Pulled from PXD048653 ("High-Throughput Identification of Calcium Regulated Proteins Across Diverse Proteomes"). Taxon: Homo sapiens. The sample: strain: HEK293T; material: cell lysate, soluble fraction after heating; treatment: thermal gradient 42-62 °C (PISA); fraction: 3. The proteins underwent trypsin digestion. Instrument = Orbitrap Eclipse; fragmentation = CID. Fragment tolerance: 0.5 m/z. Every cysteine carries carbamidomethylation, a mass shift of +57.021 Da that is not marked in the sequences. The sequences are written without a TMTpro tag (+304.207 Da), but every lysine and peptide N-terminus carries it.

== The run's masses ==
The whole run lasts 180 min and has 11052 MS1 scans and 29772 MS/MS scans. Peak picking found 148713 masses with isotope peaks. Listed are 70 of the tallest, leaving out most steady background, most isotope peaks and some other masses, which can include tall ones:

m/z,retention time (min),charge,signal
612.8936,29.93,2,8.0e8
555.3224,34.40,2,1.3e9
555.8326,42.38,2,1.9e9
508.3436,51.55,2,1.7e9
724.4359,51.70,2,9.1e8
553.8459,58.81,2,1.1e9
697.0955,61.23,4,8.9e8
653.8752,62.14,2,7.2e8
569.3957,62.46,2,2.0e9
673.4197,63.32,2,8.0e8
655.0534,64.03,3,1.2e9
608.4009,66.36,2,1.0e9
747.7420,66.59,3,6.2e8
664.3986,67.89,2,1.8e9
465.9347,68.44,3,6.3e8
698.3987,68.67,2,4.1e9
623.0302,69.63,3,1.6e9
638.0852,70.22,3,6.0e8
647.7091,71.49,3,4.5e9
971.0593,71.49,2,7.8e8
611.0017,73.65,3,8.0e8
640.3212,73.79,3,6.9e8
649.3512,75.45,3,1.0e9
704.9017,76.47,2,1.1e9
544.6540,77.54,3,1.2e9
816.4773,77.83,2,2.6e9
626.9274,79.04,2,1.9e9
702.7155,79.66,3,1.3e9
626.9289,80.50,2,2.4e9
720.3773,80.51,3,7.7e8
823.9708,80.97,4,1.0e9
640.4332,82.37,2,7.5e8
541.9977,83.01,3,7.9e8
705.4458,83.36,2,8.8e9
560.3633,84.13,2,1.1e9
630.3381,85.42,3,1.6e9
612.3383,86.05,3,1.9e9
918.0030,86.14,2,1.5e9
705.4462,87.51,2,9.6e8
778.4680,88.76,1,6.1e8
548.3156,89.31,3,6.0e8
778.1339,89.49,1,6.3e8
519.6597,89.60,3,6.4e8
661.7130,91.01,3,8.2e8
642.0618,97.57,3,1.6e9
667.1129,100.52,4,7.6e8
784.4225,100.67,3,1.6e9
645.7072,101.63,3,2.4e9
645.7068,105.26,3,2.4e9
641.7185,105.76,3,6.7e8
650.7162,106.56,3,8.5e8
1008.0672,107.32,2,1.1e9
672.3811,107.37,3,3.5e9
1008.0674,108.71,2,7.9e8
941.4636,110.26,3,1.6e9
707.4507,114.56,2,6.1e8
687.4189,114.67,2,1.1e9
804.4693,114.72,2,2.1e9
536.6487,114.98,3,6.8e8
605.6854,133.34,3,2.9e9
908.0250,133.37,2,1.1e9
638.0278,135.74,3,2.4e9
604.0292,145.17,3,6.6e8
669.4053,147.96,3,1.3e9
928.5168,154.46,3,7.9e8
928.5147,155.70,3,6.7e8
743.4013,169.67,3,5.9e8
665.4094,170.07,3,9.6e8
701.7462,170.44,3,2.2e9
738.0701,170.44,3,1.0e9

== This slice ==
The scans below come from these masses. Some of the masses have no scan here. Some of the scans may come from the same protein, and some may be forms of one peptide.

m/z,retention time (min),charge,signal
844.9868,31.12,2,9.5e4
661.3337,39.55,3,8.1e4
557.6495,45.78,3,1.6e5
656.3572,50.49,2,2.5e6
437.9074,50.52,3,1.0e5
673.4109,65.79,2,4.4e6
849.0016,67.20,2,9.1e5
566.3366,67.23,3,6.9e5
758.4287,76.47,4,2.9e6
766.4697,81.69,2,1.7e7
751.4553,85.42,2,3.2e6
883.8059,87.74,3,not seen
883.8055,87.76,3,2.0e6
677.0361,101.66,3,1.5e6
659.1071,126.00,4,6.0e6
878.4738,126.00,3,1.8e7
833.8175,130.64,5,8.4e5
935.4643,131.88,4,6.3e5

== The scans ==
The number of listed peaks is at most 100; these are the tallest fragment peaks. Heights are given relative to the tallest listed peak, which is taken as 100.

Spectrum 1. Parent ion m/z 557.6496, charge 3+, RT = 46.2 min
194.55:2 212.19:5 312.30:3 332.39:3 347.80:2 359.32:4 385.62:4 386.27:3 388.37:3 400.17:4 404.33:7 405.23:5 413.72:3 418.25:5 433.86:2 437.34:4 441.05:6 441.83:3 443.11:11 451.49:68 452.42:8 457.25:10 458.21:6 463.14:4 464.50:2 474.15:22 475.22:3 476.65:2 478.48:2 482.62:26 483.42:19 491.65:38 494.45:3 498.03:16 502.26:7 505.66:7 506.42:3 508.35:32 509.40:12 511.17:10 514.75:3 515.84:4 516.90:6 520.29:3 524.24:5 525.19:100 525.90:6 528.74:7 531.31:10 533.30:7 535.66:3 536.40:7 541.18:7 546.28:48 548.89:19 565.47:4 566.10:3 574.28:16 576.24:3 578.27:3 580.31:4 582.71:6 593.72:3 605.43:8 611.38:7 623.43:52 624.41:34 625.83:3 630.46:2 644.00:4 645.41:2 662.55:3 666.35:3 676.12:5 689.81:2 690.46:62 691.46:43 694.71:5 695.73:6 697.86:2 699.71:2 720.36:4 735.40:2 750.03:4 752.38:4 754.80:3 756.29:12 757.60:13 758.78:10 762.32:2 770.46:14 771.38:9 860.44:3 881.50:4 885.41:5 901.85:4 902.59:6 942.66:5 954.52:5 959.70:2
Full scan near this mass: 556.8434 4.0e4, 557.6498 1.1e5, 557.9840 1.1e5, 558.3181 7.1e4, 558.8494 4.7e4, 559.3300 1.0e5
Leading candidate: VATNPNFDGK - 0.99
From: Atlastin-1 (ATL1, Q8WXF7)
Annotation: {"y2+": 508.35, "y3+": 623.43, "y4+": 770.46, "y5++": 443.11, "y6++": 491.65, "b1+": 404.33, "b4+": 690.46, "b7++": 525.19, "y3-H2O+": 605.43, "b6++ or y1+": 451.49, "y2+ iso1": 509.40, "y4+ iso1": 771.38}

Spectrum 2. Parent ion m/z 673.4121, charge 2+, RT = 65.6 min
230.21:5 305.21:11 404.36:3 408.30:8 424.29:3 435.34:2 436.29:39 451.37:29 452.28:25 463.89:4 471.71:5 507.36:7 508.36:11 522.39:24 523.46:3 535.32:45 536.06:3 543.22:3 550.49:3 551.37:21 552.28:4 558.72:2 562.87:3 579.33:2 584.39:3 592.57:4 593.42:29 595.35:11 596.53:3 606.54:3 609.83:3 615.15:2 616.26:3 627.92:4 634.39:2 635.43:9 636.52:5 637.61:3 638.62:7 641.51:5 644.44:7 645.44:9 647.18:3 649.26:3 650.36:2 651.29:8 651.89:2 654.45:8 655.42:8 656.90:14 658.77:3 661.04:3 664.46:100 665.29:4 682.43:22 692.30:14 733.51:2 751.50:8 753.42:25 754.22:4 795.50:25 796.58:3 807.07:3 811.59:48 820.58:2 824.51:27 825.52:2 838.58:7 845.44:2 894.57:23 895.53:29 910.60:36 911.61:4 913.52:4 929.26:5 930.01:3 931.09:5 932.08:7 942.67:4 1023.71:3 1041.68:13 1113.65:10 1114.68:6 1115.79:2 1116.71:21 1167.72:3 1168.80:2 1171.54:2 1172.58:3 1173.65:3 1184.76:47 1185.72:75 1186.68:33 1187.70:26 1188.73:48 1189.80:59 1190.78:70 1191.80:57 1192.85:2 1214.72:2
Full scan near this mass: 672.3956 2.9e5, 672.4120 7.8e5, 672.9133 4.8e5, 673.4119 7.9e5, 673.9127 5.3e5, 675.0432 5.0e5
Leading candidate: MVFAAAK - 0.99
From: E3 ubiquitin-protein ligase RNF213 (RNF213, Q63HN8)
Annotation: {"y1+": 451.37, "y2+": 522.39, "y3+": 593.42, "y5+": 811.59, "y6+": 910.60, "b1+": 436.29, "b2+": 535.32, "b3+": 682.43, "b4+": 753.42, "b5+": 824.51, "b6+": 895.53, "a1+": 408.30, "a2+": 507.36, "a3+": 654.45, "y2+ iso1": 523.46, "b5+ iso1": 825.52, "y6+ iso1": 911.61}

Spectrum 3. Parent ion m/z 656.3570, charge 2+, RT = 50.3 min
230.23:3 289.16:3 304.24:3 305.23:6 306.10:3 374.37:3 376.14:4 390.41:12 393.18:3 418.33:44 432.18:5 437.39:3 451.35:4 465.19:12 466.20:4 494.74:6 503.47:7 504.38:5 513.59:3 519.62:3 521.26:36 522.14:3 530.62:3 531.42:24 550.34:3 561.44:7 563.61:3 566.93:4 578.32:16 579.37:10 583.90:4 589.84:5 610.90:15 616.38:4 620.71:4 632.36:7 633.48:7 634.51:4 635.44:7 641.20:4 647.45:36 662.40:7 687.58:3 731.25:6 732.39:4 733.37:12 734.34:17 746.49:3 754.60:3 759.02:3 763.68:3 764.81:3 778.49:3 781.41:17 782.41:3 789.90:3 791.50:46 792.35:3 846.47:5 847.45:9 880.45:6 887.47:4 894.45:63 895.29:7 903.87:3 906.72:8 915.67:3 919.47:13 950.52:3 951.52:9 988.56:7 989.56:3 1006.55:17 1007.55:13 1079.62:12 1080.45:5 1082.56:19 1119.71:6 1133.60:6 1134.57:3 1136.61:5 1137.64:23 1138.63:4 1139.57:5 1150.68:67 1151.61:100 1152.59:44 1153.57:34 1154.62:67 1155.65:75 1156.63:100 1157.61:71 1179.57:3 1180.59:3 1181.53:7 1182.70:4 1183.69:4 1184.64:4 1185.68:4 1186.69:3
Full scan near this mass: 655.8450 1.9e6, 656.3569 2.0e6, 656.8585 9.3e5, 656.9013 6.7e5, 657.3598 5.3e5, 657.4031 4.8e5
Leading candidate: IIMEQSMR - 0.99
From: E3 ubiquitin-protein ligase RNF213 (RNF213, Q63HN8)
Annotation: {"y3+": 393.18, "y4+": 521.26, "y6+": 781.41, "y7+": 894.45, "b1+": 418.33, "b2+": 531.42, "b3+": 662.40, "b4+": 791.50, "b5+": 919.47, "b6+": 1006.55, "b7+": 1137.64, "y2-NH3+": 289.16, "y5-H2O+": 632.36, "b6-H2O+": 988.56, "b7-H2O+": 1119.71, "a1+": 390.41, "a2+": 503.47, "precursor-H2O++": 647.45, "y4+ iso1": 522.14, "y6+ iso1": 782.41, "b4+ iso1": 792.35, "y7+ iso1": 895.29, "b6+ iso1": 1007.55, "b7+ iso1": 1138.63}

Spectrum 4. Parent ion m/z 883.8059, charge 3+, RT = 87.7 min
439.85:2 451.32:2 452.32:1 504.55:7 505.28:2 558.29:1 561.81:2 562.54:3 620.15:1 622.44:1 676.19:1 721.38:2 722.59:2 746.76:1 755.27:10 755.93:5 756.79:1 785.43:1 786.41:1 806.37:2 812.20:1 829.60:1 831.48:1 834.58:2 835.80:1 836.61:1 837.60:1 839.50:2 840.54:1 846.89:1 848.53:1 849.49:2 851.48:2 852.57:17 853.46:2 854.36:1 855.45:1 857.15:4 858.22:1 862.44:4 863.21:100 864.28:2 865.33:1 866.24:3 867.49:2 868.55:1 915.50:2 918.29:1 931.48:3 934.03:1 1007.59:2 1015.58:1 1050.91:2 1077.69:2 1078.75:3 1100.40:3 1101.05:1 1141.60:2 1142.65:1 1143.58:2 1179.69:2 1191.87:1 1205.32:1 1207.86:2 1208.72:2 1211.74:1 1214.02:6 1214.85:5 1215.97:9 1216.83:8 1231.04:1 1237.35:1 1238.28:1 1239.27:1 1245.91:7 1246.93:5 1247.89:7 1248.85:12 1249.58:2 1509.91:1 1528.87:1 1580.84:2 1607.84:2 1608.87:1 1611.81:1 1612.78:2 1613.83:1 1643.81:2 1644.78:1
Leading candidate: M[+15.9949]VAYLQDSALDDERLASK - 0.90
From: GRB10-interacting GYF protein 2 (GIGYF2, Q6Y7W6)
Annotation: {"y4+": 722.59, "y6++": 504.55, "b7+": 1141.60, "b17++": 1100.40, "y11++ or b11-H2O++": 755.27, "b7+ iso1": 1142.65}

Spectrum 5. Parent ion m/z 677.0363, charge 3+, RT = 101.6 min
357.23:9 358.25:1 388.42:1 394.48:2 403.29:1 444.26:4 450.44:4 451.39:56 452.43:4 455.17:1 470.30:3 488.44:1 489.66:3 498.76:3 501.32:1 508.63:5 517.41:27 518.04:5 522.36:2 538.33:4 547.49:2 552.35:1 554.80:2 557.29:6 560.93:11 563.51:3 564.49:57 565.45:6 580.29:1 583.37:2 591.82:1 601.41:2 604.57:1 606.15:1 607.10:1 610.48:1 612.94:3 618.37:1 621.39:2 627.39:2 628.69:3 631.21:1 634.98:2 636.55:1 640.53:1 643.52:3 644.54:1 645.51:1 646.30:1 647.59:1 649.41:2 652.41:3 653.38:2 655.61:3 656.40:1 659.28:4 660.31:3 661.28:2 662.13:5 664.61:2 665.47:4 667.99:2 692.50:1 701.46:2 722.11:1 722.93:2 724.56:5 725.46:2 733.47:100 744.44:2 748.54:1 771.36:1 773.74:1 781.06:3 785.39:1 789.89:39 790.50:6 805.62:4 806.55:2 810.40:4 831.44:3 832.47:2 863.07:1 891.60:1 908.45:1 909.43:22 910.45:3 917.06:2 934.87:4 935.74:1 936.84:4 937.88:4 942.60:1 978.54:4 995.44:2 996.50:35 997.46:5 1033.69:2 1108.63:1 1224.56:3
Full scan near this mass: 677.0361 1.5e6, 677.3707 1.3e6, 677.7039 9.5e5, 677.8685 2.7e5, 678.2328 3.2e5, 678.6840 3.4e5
Leading candidate: CSEEVSPMQLIK - 0.99
From: E3 ubiquitin-protein ligase RNF213 (RNF213, Q63HN8)
Annotation: {"y1+": 451.39, "y2+": 564.49, "y4+": 805.62, "y6++": 517.41, "y7++": 560.93, "b4+": 810.40, "b5+": 909.43, "b6+": 996.50, "b6++": 498.76, "b8+": 1224.56, "b8++": 612.94, "b10++": 733.47, "b11++": 789.89, "b6-H2O+": 978.54, "b7-H2O++": 538.33, "y1+ iso1": 452.43, "y2+ iso1": 565.45, "y4+ iso1": 806.55, "b5+ iso1": 910.45, "b6+ iso1": 997.46}

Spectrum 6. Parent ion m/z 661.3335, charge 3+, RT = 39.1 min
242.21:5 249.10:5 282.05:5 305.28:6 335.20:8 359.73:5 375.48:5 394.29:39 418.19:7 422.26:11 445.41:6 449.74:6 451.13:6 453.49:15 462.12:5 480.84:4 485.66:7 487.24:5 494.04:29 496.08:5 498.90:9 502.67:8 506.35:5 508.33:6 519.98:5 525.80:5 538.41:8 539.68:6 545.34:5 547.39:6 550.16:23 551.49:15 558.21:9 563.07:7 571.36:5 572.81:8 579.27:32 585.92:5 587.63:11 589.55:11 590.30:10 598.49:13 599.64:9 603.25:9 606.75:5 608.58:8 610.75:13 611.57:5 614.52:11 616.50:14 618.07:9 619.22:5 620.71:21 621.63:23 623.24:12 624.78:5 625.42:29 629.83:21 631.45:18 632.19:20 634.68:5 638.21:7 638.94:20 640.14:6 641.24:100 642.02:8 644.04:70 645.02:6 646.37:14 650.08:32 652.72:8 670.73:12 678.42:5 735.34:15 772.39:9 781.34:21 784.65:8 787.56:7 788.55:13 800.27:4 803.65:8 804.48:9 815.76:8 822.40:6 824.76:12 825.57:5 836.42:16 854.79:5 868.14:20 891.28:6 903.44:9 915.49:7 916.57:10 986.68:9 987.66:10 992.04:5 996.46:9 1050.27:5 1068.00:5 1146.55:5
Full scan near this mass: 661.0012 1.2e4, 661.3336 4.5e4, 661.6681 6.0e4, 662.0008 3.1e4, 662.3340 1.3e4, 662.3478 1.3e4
Leading candidate: LQQLQACTGQQSCR - 0.90
From: Protein HEXIM2 (HEXIM2, Q96MH2)
Annotation: {"y2+": 335.20, "y3+": 422.26, "y4+": 550.16, "y5+": 678.42, "y6+": 735.34, "y7+": 836.42, "y8+": 996.46, "y8++": 498.90, "y10++": 598.49, "b1+": 418.19, "b4+": 787.56, "b4++": 394.29, "b5+": 915.49, "b6+": 986.68, "b7+": 1146.55, "b9++": 652.72, "b11++": 781.34, "b12++": 824.76, "b9-H2O++": 644.04}

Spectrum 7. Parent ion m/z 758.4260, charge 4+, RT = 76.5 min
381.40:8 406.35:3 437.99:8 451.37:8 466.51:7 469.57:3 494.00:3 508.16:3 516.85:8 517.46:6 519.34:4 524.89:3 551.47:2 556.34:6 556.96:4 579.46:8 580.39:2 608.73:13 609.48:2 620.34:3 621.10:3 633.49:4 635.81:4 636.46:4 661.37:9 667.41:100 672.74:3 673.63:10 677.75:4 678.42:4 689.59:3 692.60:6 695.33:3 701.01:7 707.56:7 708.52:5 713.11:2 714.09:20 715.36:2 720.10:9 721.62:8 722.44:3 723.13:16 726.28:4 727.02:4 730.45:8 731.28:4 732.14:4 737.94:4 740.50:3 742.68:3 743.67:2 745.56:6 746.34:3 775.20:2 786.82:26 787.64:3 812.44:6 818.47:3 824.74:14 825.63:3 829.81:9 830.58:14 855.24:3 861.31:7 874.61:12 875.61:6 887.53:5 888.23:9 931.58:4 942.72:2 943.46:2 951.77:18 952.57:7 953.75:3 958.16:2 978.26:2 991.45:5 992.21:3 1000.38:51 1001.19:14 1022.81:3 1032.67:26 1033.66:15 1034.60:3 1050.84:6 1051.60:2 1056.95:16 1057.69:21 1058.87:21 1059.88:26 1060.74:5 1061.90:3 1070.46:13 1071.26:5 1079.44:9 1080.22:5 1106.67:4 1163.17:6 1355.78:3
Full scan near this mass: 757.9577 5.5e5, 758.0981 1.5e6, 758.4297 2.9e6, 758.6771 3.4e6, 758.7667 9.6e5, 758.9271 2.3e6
Leading candidate: TLNQLGTPQDSPELRQQLQQK - 0.99
From: Syntaxin-7 (STX7, O15400)
Annotation: {"y1+": 451.37, "y2+": 579.46, "y3+": 707.56, "y8++": 673.63, "y10++": 786.82, "y11++": 829.81, "y13++": 951.77, "y14++": 1000.38, "y14+++": 667.41, "y16++": 1079.44, "y16+++": 720.10, "b1+": 406.35, "b2+": 519.34, "b3+": 633.49, "b5+": 874.61, "b7+": 1032.67, "b7++": 516.85, "b11++": 730.45, "y2+ iso1": 580.39, "b5+ iso1": 875.61, "b7+ iso1": 1033.66}

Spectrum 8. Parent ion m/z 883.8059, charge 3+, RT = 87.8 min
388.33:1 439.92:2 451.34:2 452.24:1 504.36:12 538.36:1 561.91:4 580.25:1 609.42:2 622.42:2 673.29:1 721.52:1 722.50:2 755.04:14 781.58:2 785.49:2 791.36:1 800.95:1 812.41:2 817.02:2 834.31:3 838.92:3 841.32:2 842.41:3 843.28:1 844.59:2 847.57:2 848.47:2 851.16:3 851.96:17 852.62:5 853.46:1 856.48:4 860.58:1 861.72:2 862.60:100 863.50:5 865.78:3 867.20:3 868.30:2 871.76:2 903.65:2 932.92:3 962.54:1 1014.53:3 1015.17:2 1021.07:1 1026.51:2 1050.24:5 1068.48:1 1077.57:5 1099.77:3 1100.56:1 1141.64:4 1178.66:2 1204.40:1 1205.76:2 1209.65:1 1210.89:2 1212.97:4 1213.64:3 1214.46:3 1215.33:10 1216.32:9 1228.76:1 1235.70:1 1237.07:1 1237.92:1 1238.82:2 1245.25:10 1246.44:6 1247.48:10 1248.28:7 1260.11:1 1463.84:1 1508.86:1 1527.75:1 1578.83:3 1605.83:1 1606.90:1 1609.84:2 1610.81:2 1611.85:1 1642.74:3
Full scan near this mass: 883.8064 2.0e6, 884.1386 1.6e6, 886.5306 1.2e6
Leading candidate: M[+15.9949]VAYLQDSALDDERLASK - 0.99
From: GRB10-interacting GYF protein 2 (GIGYF2, Q6Y7W6)
Annotation: {"y1+": 451.34, "y6++": 504.36, "y7++": 561.91, "y11++": 755.04, "y14++": 932.92, "y15++": 1014.53, "y16++": 1050.24, "y17++": 1099.77, "b4+": 785.49, "b7+": 1141.64, "b12+": 1642.74}

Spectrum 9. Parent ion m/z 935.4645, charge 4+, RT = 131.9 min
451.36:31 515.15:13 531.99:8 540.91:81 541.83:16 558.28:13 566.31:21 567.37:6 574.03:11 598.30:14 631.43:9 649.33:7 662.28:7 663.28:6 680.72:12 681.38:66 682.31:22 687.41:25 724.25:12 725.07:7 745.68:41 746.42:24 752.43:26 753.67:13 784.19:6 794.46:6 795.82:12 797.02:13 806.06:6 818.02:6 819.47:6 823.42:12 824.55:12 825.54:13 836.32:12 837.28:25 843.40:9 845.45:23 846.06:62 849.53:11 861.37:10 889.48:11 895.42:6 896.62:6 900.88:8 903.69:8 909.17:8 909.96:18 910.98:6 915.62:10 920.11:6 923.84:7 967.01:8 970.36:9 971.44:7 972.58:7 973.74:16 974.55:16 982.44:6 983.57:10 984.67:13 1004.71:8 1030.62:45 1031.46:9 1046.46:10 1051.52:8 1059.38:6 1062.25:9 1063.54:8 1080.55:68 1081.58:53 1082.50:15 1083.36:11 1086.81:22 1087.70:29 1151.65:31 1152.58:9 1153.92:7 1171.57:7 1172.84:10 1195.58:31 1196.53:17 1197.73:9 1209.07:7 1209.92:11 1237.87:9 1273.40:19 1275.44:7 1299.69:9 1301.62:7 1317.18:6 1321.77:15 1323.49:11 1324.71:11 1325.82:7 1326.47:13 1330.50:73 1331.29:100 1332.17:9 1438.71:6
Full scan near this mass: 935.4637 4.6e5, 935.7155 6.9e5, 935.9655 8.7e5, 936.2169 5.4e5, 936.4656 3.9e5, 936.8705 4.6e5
Leading candidate: LRDSANANDVETVQQLLEDGADPCAADDK - 0.99
From: Ankyrin repeat domain-containing protein 54 (ANKRD54, Q6NXT1)
Annotation: {"y1+": 451.36, "y2+": 566.31, "y3+": 681.38, "y4+": 752.43, "y5+": 823.42, "y6+": 983.57, "y7+": 1080.55, "y7++": 540.91, "y8+": 1195.58, "y8++": 598.30, "y10+": 1323.49, "y11+": 1438.71, "b8++": 574.03, "b9++": 631.43, "b11++": 745.68, "b13++": 845.45, "b14++": 909.96, "b15++": 973.74, "b17++": 1086.81, "b22++": 1330.50, "y7-NH3+": 1063.54, "a5+": 819.47, "y2+ iso1": 567.37, "y3+ iso1": 682.31, "y7+ iso1": 1081.58, "y8+ iso1": 1196.53}

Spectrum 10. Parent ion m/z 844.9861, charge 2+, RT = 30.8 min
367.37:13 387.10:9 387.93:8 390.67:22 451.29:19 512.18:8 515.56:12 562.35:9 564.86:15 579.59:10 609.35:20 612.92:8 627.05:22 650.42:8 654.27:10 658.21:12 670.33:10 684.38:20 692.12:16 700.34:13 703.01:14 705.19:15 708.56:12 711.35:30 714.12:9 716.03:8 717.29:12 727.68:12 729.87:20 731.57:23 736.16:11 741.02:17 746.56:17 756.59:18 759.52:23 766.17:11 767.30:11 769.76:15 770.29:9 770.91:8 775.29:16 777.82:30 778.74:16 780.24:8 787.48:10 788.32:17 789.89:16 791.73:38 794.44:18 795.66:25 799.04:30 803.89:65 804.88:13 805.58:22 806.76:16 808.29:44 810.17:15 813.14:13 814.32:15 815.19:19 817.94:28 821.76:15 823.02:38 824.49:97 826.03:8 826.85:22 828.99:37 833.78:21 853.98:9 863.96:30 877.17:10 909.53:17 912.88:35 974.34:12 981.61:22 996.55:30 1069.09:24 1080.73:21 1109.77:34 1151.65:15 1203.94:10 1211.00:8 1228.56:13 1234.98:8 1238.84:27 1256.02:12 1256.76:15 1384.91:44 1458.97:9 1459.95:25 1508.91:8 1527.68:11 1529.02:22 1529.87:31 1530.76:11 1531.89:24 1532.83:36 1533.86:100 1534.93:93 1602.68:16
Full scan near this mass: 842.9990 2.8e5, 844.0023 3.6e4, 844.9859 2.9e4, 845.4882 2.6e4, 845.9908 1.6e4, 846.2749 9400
Leading candidate: unknown

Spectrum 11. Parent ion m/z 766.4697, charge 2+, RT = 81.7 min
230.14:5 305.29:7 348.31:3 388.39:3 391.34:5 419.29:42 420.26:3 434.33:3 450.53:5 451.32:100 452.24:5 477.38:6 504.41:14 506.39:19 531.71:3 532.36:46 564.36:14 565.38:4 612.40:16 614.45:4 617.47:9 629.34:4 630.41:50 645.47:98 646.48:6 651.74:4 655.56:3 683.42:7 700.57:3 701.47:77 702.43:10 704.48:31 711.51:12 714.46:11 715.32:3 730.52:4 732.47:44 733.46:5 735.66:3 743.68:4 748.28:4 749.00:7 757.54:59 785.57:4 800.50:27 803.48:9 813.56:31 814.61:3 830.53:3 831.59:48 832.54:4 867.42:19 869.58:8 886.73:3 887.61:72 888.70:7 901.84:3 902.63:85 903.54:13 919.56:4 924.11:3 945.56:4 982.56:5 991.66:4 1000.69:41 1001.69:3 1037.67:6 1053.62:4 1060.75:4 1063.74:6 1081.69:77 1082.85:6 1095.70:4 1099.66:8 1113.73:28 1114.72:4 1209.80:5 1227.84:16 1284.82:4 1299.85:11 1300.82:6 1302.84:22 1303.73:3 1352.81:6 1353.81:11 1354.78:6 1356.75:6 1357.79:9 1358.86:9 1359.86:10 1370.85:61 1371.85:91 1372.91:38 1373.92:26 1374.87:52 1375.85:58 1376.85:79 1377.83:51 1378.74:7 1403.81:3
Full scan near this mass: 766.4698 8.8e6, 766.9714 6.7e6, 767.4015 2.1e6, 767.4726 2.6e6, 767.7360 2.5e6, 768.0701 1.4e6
Leading candidate: LLDSPGPPK - 0.75; VELSPGPPK - 0.05
More than one sequence is compatible with the scan.
From: Transcription elongation factor A protein 3 (TCEA3, O75764), if the peptide is right
Annotation for the first candidate: {"y1+": 451.32, "y3+": 645.47, "b5+": 830.53, "b6+": 887.61, "b8+": 1081.69, "y1-NH3+": 434.33, "b8-H2O+": 1063.74, "precursor-H2O++": 757.54, "y1+ iso1": 452.24, "b6+ iso1": 888.70, "b8+ iso1": 1082.85}

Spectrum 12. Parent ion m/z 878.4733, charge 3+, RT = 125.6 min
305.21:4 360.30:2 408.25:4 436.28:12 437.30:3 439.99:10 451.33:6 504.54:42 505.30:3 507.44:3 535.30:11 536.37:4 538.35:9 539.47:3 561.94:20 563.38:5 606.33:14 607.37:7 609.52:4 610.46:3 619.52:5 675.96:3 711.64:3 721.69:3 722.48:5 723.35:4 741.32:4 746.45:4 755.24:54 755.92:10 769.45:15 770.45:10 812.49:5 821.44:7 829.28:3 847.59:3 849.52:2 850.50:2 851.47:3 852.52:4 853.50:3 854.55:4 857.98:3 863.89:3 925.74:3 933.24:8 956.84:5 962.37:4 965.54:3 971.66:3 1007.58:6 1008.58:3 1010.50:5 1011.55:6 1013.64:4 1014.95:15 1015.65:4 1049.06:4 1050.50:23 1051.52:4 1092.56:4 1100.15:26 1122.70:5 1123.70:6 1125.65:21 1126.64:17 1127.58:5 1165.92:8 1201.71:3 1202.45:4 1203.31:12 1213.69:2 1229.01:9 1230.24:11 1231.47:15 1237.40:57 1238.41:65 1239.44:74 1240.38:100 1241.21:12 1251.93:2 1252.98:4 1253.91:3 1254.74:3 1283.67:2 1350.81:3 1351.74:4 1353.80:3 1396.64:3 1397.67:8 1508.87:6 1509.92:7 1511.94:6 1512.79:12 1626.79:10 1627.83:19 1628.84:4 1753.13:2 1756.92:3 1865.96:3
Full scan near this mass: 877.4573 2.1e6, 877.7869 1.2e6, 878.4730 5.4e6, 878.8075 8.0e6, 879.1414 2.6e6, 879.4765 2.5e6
Against scan 4, this peptide measures about 16.00 Da lighter. Shared peaks include scan 4's y4+ and y6++. Shifted by that mass: that scan's b7+ to 1125.65.
Leading candidate: MVAYLQDSALDDERLASK - 0.99
From: GRB10-interacting GYF protein 2 (GIGYF2, Q6Y7W6)
Annotation: {"y1+": 451.33, "y2+": 538.35, "y3+": 609.52, "y3++": 305.21, "y4+": 722.48, "y5++": 439.99, "y6+": 1007.58, "y6++": 504.54, "y7+": 1122.70, "y7++": 561.94, "y9+": 1350.81, "y9++": 675.96, "y11+": 1508.87, "y11++": 755.24, "y12++": 812.49, "y15++": 1014.95, "y16++": 1050.50, "b1+": 436.28, "b2+": 535.30, "b3+": 606.33, "b4+": 769.45, "b6+": 1010.50, "b7+": 1125.65, "b9+": 1283.67, "b10+": 1396.64, "b12+": 1626.79, "a1+": 408.25, "a5+": 854.55, "b1+ iso1": 437.30, "b2+ iso1": 536.37, "y2+ iso1": 539.47, "b4+ iso1": 770.45, "y6+ iso1": 1008.58, "b7+ iso1": 1126.64, "y11+ iso1": 1509.92}

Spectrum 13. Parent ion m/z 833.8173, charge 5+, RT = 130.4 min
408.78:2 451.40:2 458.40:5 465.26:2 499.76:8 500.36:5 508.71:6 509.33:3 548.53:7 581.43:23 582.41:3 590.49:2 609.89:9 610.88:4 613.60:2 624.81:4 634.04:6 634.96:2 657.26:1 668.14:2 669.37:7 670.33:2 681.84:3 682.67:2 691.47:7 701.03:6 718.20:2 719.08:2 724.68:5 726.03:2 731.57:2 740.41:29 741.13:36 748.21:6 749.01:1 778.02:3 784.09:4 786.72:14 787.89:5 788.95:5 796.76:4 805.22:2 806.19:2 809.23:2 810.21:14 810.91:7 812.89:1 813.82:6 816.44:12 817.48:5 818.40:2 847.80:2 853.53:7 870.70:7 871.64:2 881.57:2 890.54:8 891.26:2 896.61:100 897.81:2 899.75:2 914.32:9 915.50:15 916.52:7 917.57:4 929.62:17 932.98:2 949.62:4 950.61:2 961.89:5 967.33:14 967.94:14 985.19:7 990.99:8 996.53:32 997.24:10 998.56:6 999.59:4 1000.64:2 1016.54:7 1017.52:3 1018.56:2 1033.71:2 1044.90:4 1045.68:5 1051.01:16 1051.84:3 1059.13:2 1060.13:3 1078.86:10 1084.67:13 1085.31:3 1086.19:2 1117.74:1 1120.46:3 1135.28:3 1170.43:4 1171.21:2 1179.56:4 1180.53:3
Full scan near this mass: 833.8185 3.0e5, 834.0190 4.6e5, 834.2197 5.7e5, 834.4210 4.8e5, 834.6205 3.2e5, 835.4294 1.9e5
Leading candidate: CFGFVTYSNVEEADAAMAASPHAVDGNTVELKR - 0.99
From: Heterogeneous nuclear ribonucleoprotein A0 (HNRNPA0, Q13151)
Annotation: {"y14++": 914.32, "y20+++": 786.72, "y21+++": 810.21, "y23+++": 896.61, "y24+++": 929.62, "y25+++": 967.33, "y26+++": 996.53, "y28+++": 1084.67, "b3+": 669.37, "b4+": 816.44, "b5+": 915.50, "b6+": 1016.54, "b10++": 740.41, "y17++ or y27+++": 1051.01, "b3+ iso1": 670.33, "b4+ iso1": 817.48, "b5+ iso1": 916.52, "b6+ iso1": 1017.52}

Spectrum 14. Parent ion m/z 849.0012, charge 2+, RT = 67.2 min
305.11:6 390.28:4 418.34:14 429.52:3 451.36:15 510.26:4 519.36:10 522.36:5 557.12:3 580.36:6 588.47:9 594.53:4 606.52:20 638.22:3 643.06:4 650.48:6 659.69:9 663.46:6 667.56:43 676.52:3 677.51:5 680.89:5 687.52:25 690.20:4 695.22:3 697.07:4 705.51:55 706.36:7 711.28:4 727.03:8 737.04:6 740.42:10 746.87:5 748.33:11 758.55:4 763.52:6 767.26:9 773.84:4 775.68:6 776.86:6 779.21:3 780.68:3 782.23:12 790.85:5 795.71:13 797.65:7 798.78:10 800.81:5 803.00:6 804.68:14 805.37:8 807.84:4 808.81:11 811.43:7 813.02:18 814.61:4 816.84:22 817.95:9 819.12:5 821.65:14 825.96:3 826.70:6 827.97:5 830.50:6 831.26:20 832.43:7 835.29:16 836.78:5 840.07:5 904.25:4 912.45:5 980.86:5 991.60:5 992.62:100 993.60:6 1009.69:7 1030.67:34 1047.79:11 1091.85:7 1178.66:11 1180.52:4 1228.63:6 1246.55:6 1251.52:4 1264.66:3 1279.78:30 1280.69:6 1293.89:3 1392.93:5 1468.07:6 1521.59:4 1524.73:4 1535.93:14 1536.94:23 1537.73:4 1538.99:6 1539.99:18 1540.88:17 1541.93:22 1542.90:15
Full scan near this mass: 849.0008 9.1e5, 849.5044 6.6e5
Leading candidate: ITSVPLDSEK - 0.99
From: Rho GTPase-activating protein 32 (ARHGAP32, A7KAX9)
Annotation: {"y1+": 451.36, "y2+": 580.36, "y3+": 667.56, "y6+": 992.62, "y8+": 1178.66, "y9+": 1279.78, "b1+": 418.34, "b2+": 519.36, "b3+": 606.52, "b4+": 705.51, "b7+": 1030.67, "y3-NH3+": 650.48, "b3-H2O+": 588.47, "b4-H2O+": 687.52, "b9-H2O+": 1228.63, "a1+": 390.28, "a4+": 677.51, "precursor-H2O++": 840.07, "b4+ iso1": 706.36, "y6+ iso1": 993.60, "y9+ iso1": 1280.69}

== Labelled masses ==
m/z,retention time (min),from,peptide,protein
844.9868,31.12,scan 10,unlabelled,-
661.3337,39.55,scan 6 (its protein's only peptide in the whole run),LQQLQACTGQQSCR,HEXIM2 (rests on one peptide)
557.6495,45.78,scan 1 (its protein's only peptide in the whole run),VATNPNFDGK,ATL1 (rests on one peptide)
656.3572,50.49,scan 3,IIMEQSMR,RNF213
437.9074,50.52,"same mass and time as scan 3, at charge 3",IIMEQSMR,RNF213
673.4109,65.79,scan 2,MVFAAAK,RNF213
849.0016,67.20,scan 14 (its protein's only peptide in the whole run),ITSVPLDSEK,ARHGAP32 (rests on one peptide)
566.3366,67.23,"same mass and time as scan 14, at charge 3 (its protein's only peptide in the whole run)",ITSVPLDSEK,ARHGAP32 (rests on one peptide)
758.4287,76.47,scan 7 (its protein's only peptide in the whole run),TLNQLGTPQDSPELRQQLQQK,STX7 (rests on one peptide)
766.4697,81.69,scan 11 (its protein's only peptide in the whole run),LLDSPGPPK (uncertain),"TCEA3, if the peptide is right (rests on one peptide)"
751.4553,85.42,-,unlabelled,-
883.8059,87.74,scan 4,M[+15.9949]VAYLQDSALDDERLASK,GIGYF2
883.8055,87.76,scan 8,M[+15.9949]VAYLQDSALDDERLASK,GIGYF2
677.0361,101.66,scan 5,CSEEVSPMQLIK,RNF213
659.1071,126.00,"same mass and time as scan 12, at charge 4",MVAYLQDSALDDERLASK,GIGYF2
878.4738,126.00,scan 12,MVAYLQDSALDDERLASK,GIGYF2
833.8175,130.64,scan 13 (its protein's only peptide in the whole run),CFGFVTYSNVEEADAAMAASPHAVDGNTVELKR,HNRNPA0 (rests on one peptide)
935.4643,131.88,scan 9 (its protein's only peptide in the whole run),LRDSANANDVETVQQLLEDGADPCAADDK,ANKRD54 (rests on one peptide)

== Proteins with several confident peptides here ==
- Scans 2, 3 and 5: 3 peptides of E3 ubiquitin-protein ligase RNF213 (RNF213, Q63HN8). These scans cover residues 1780-1787, 2962-2968 and 3008-3019 of its 5207 residues.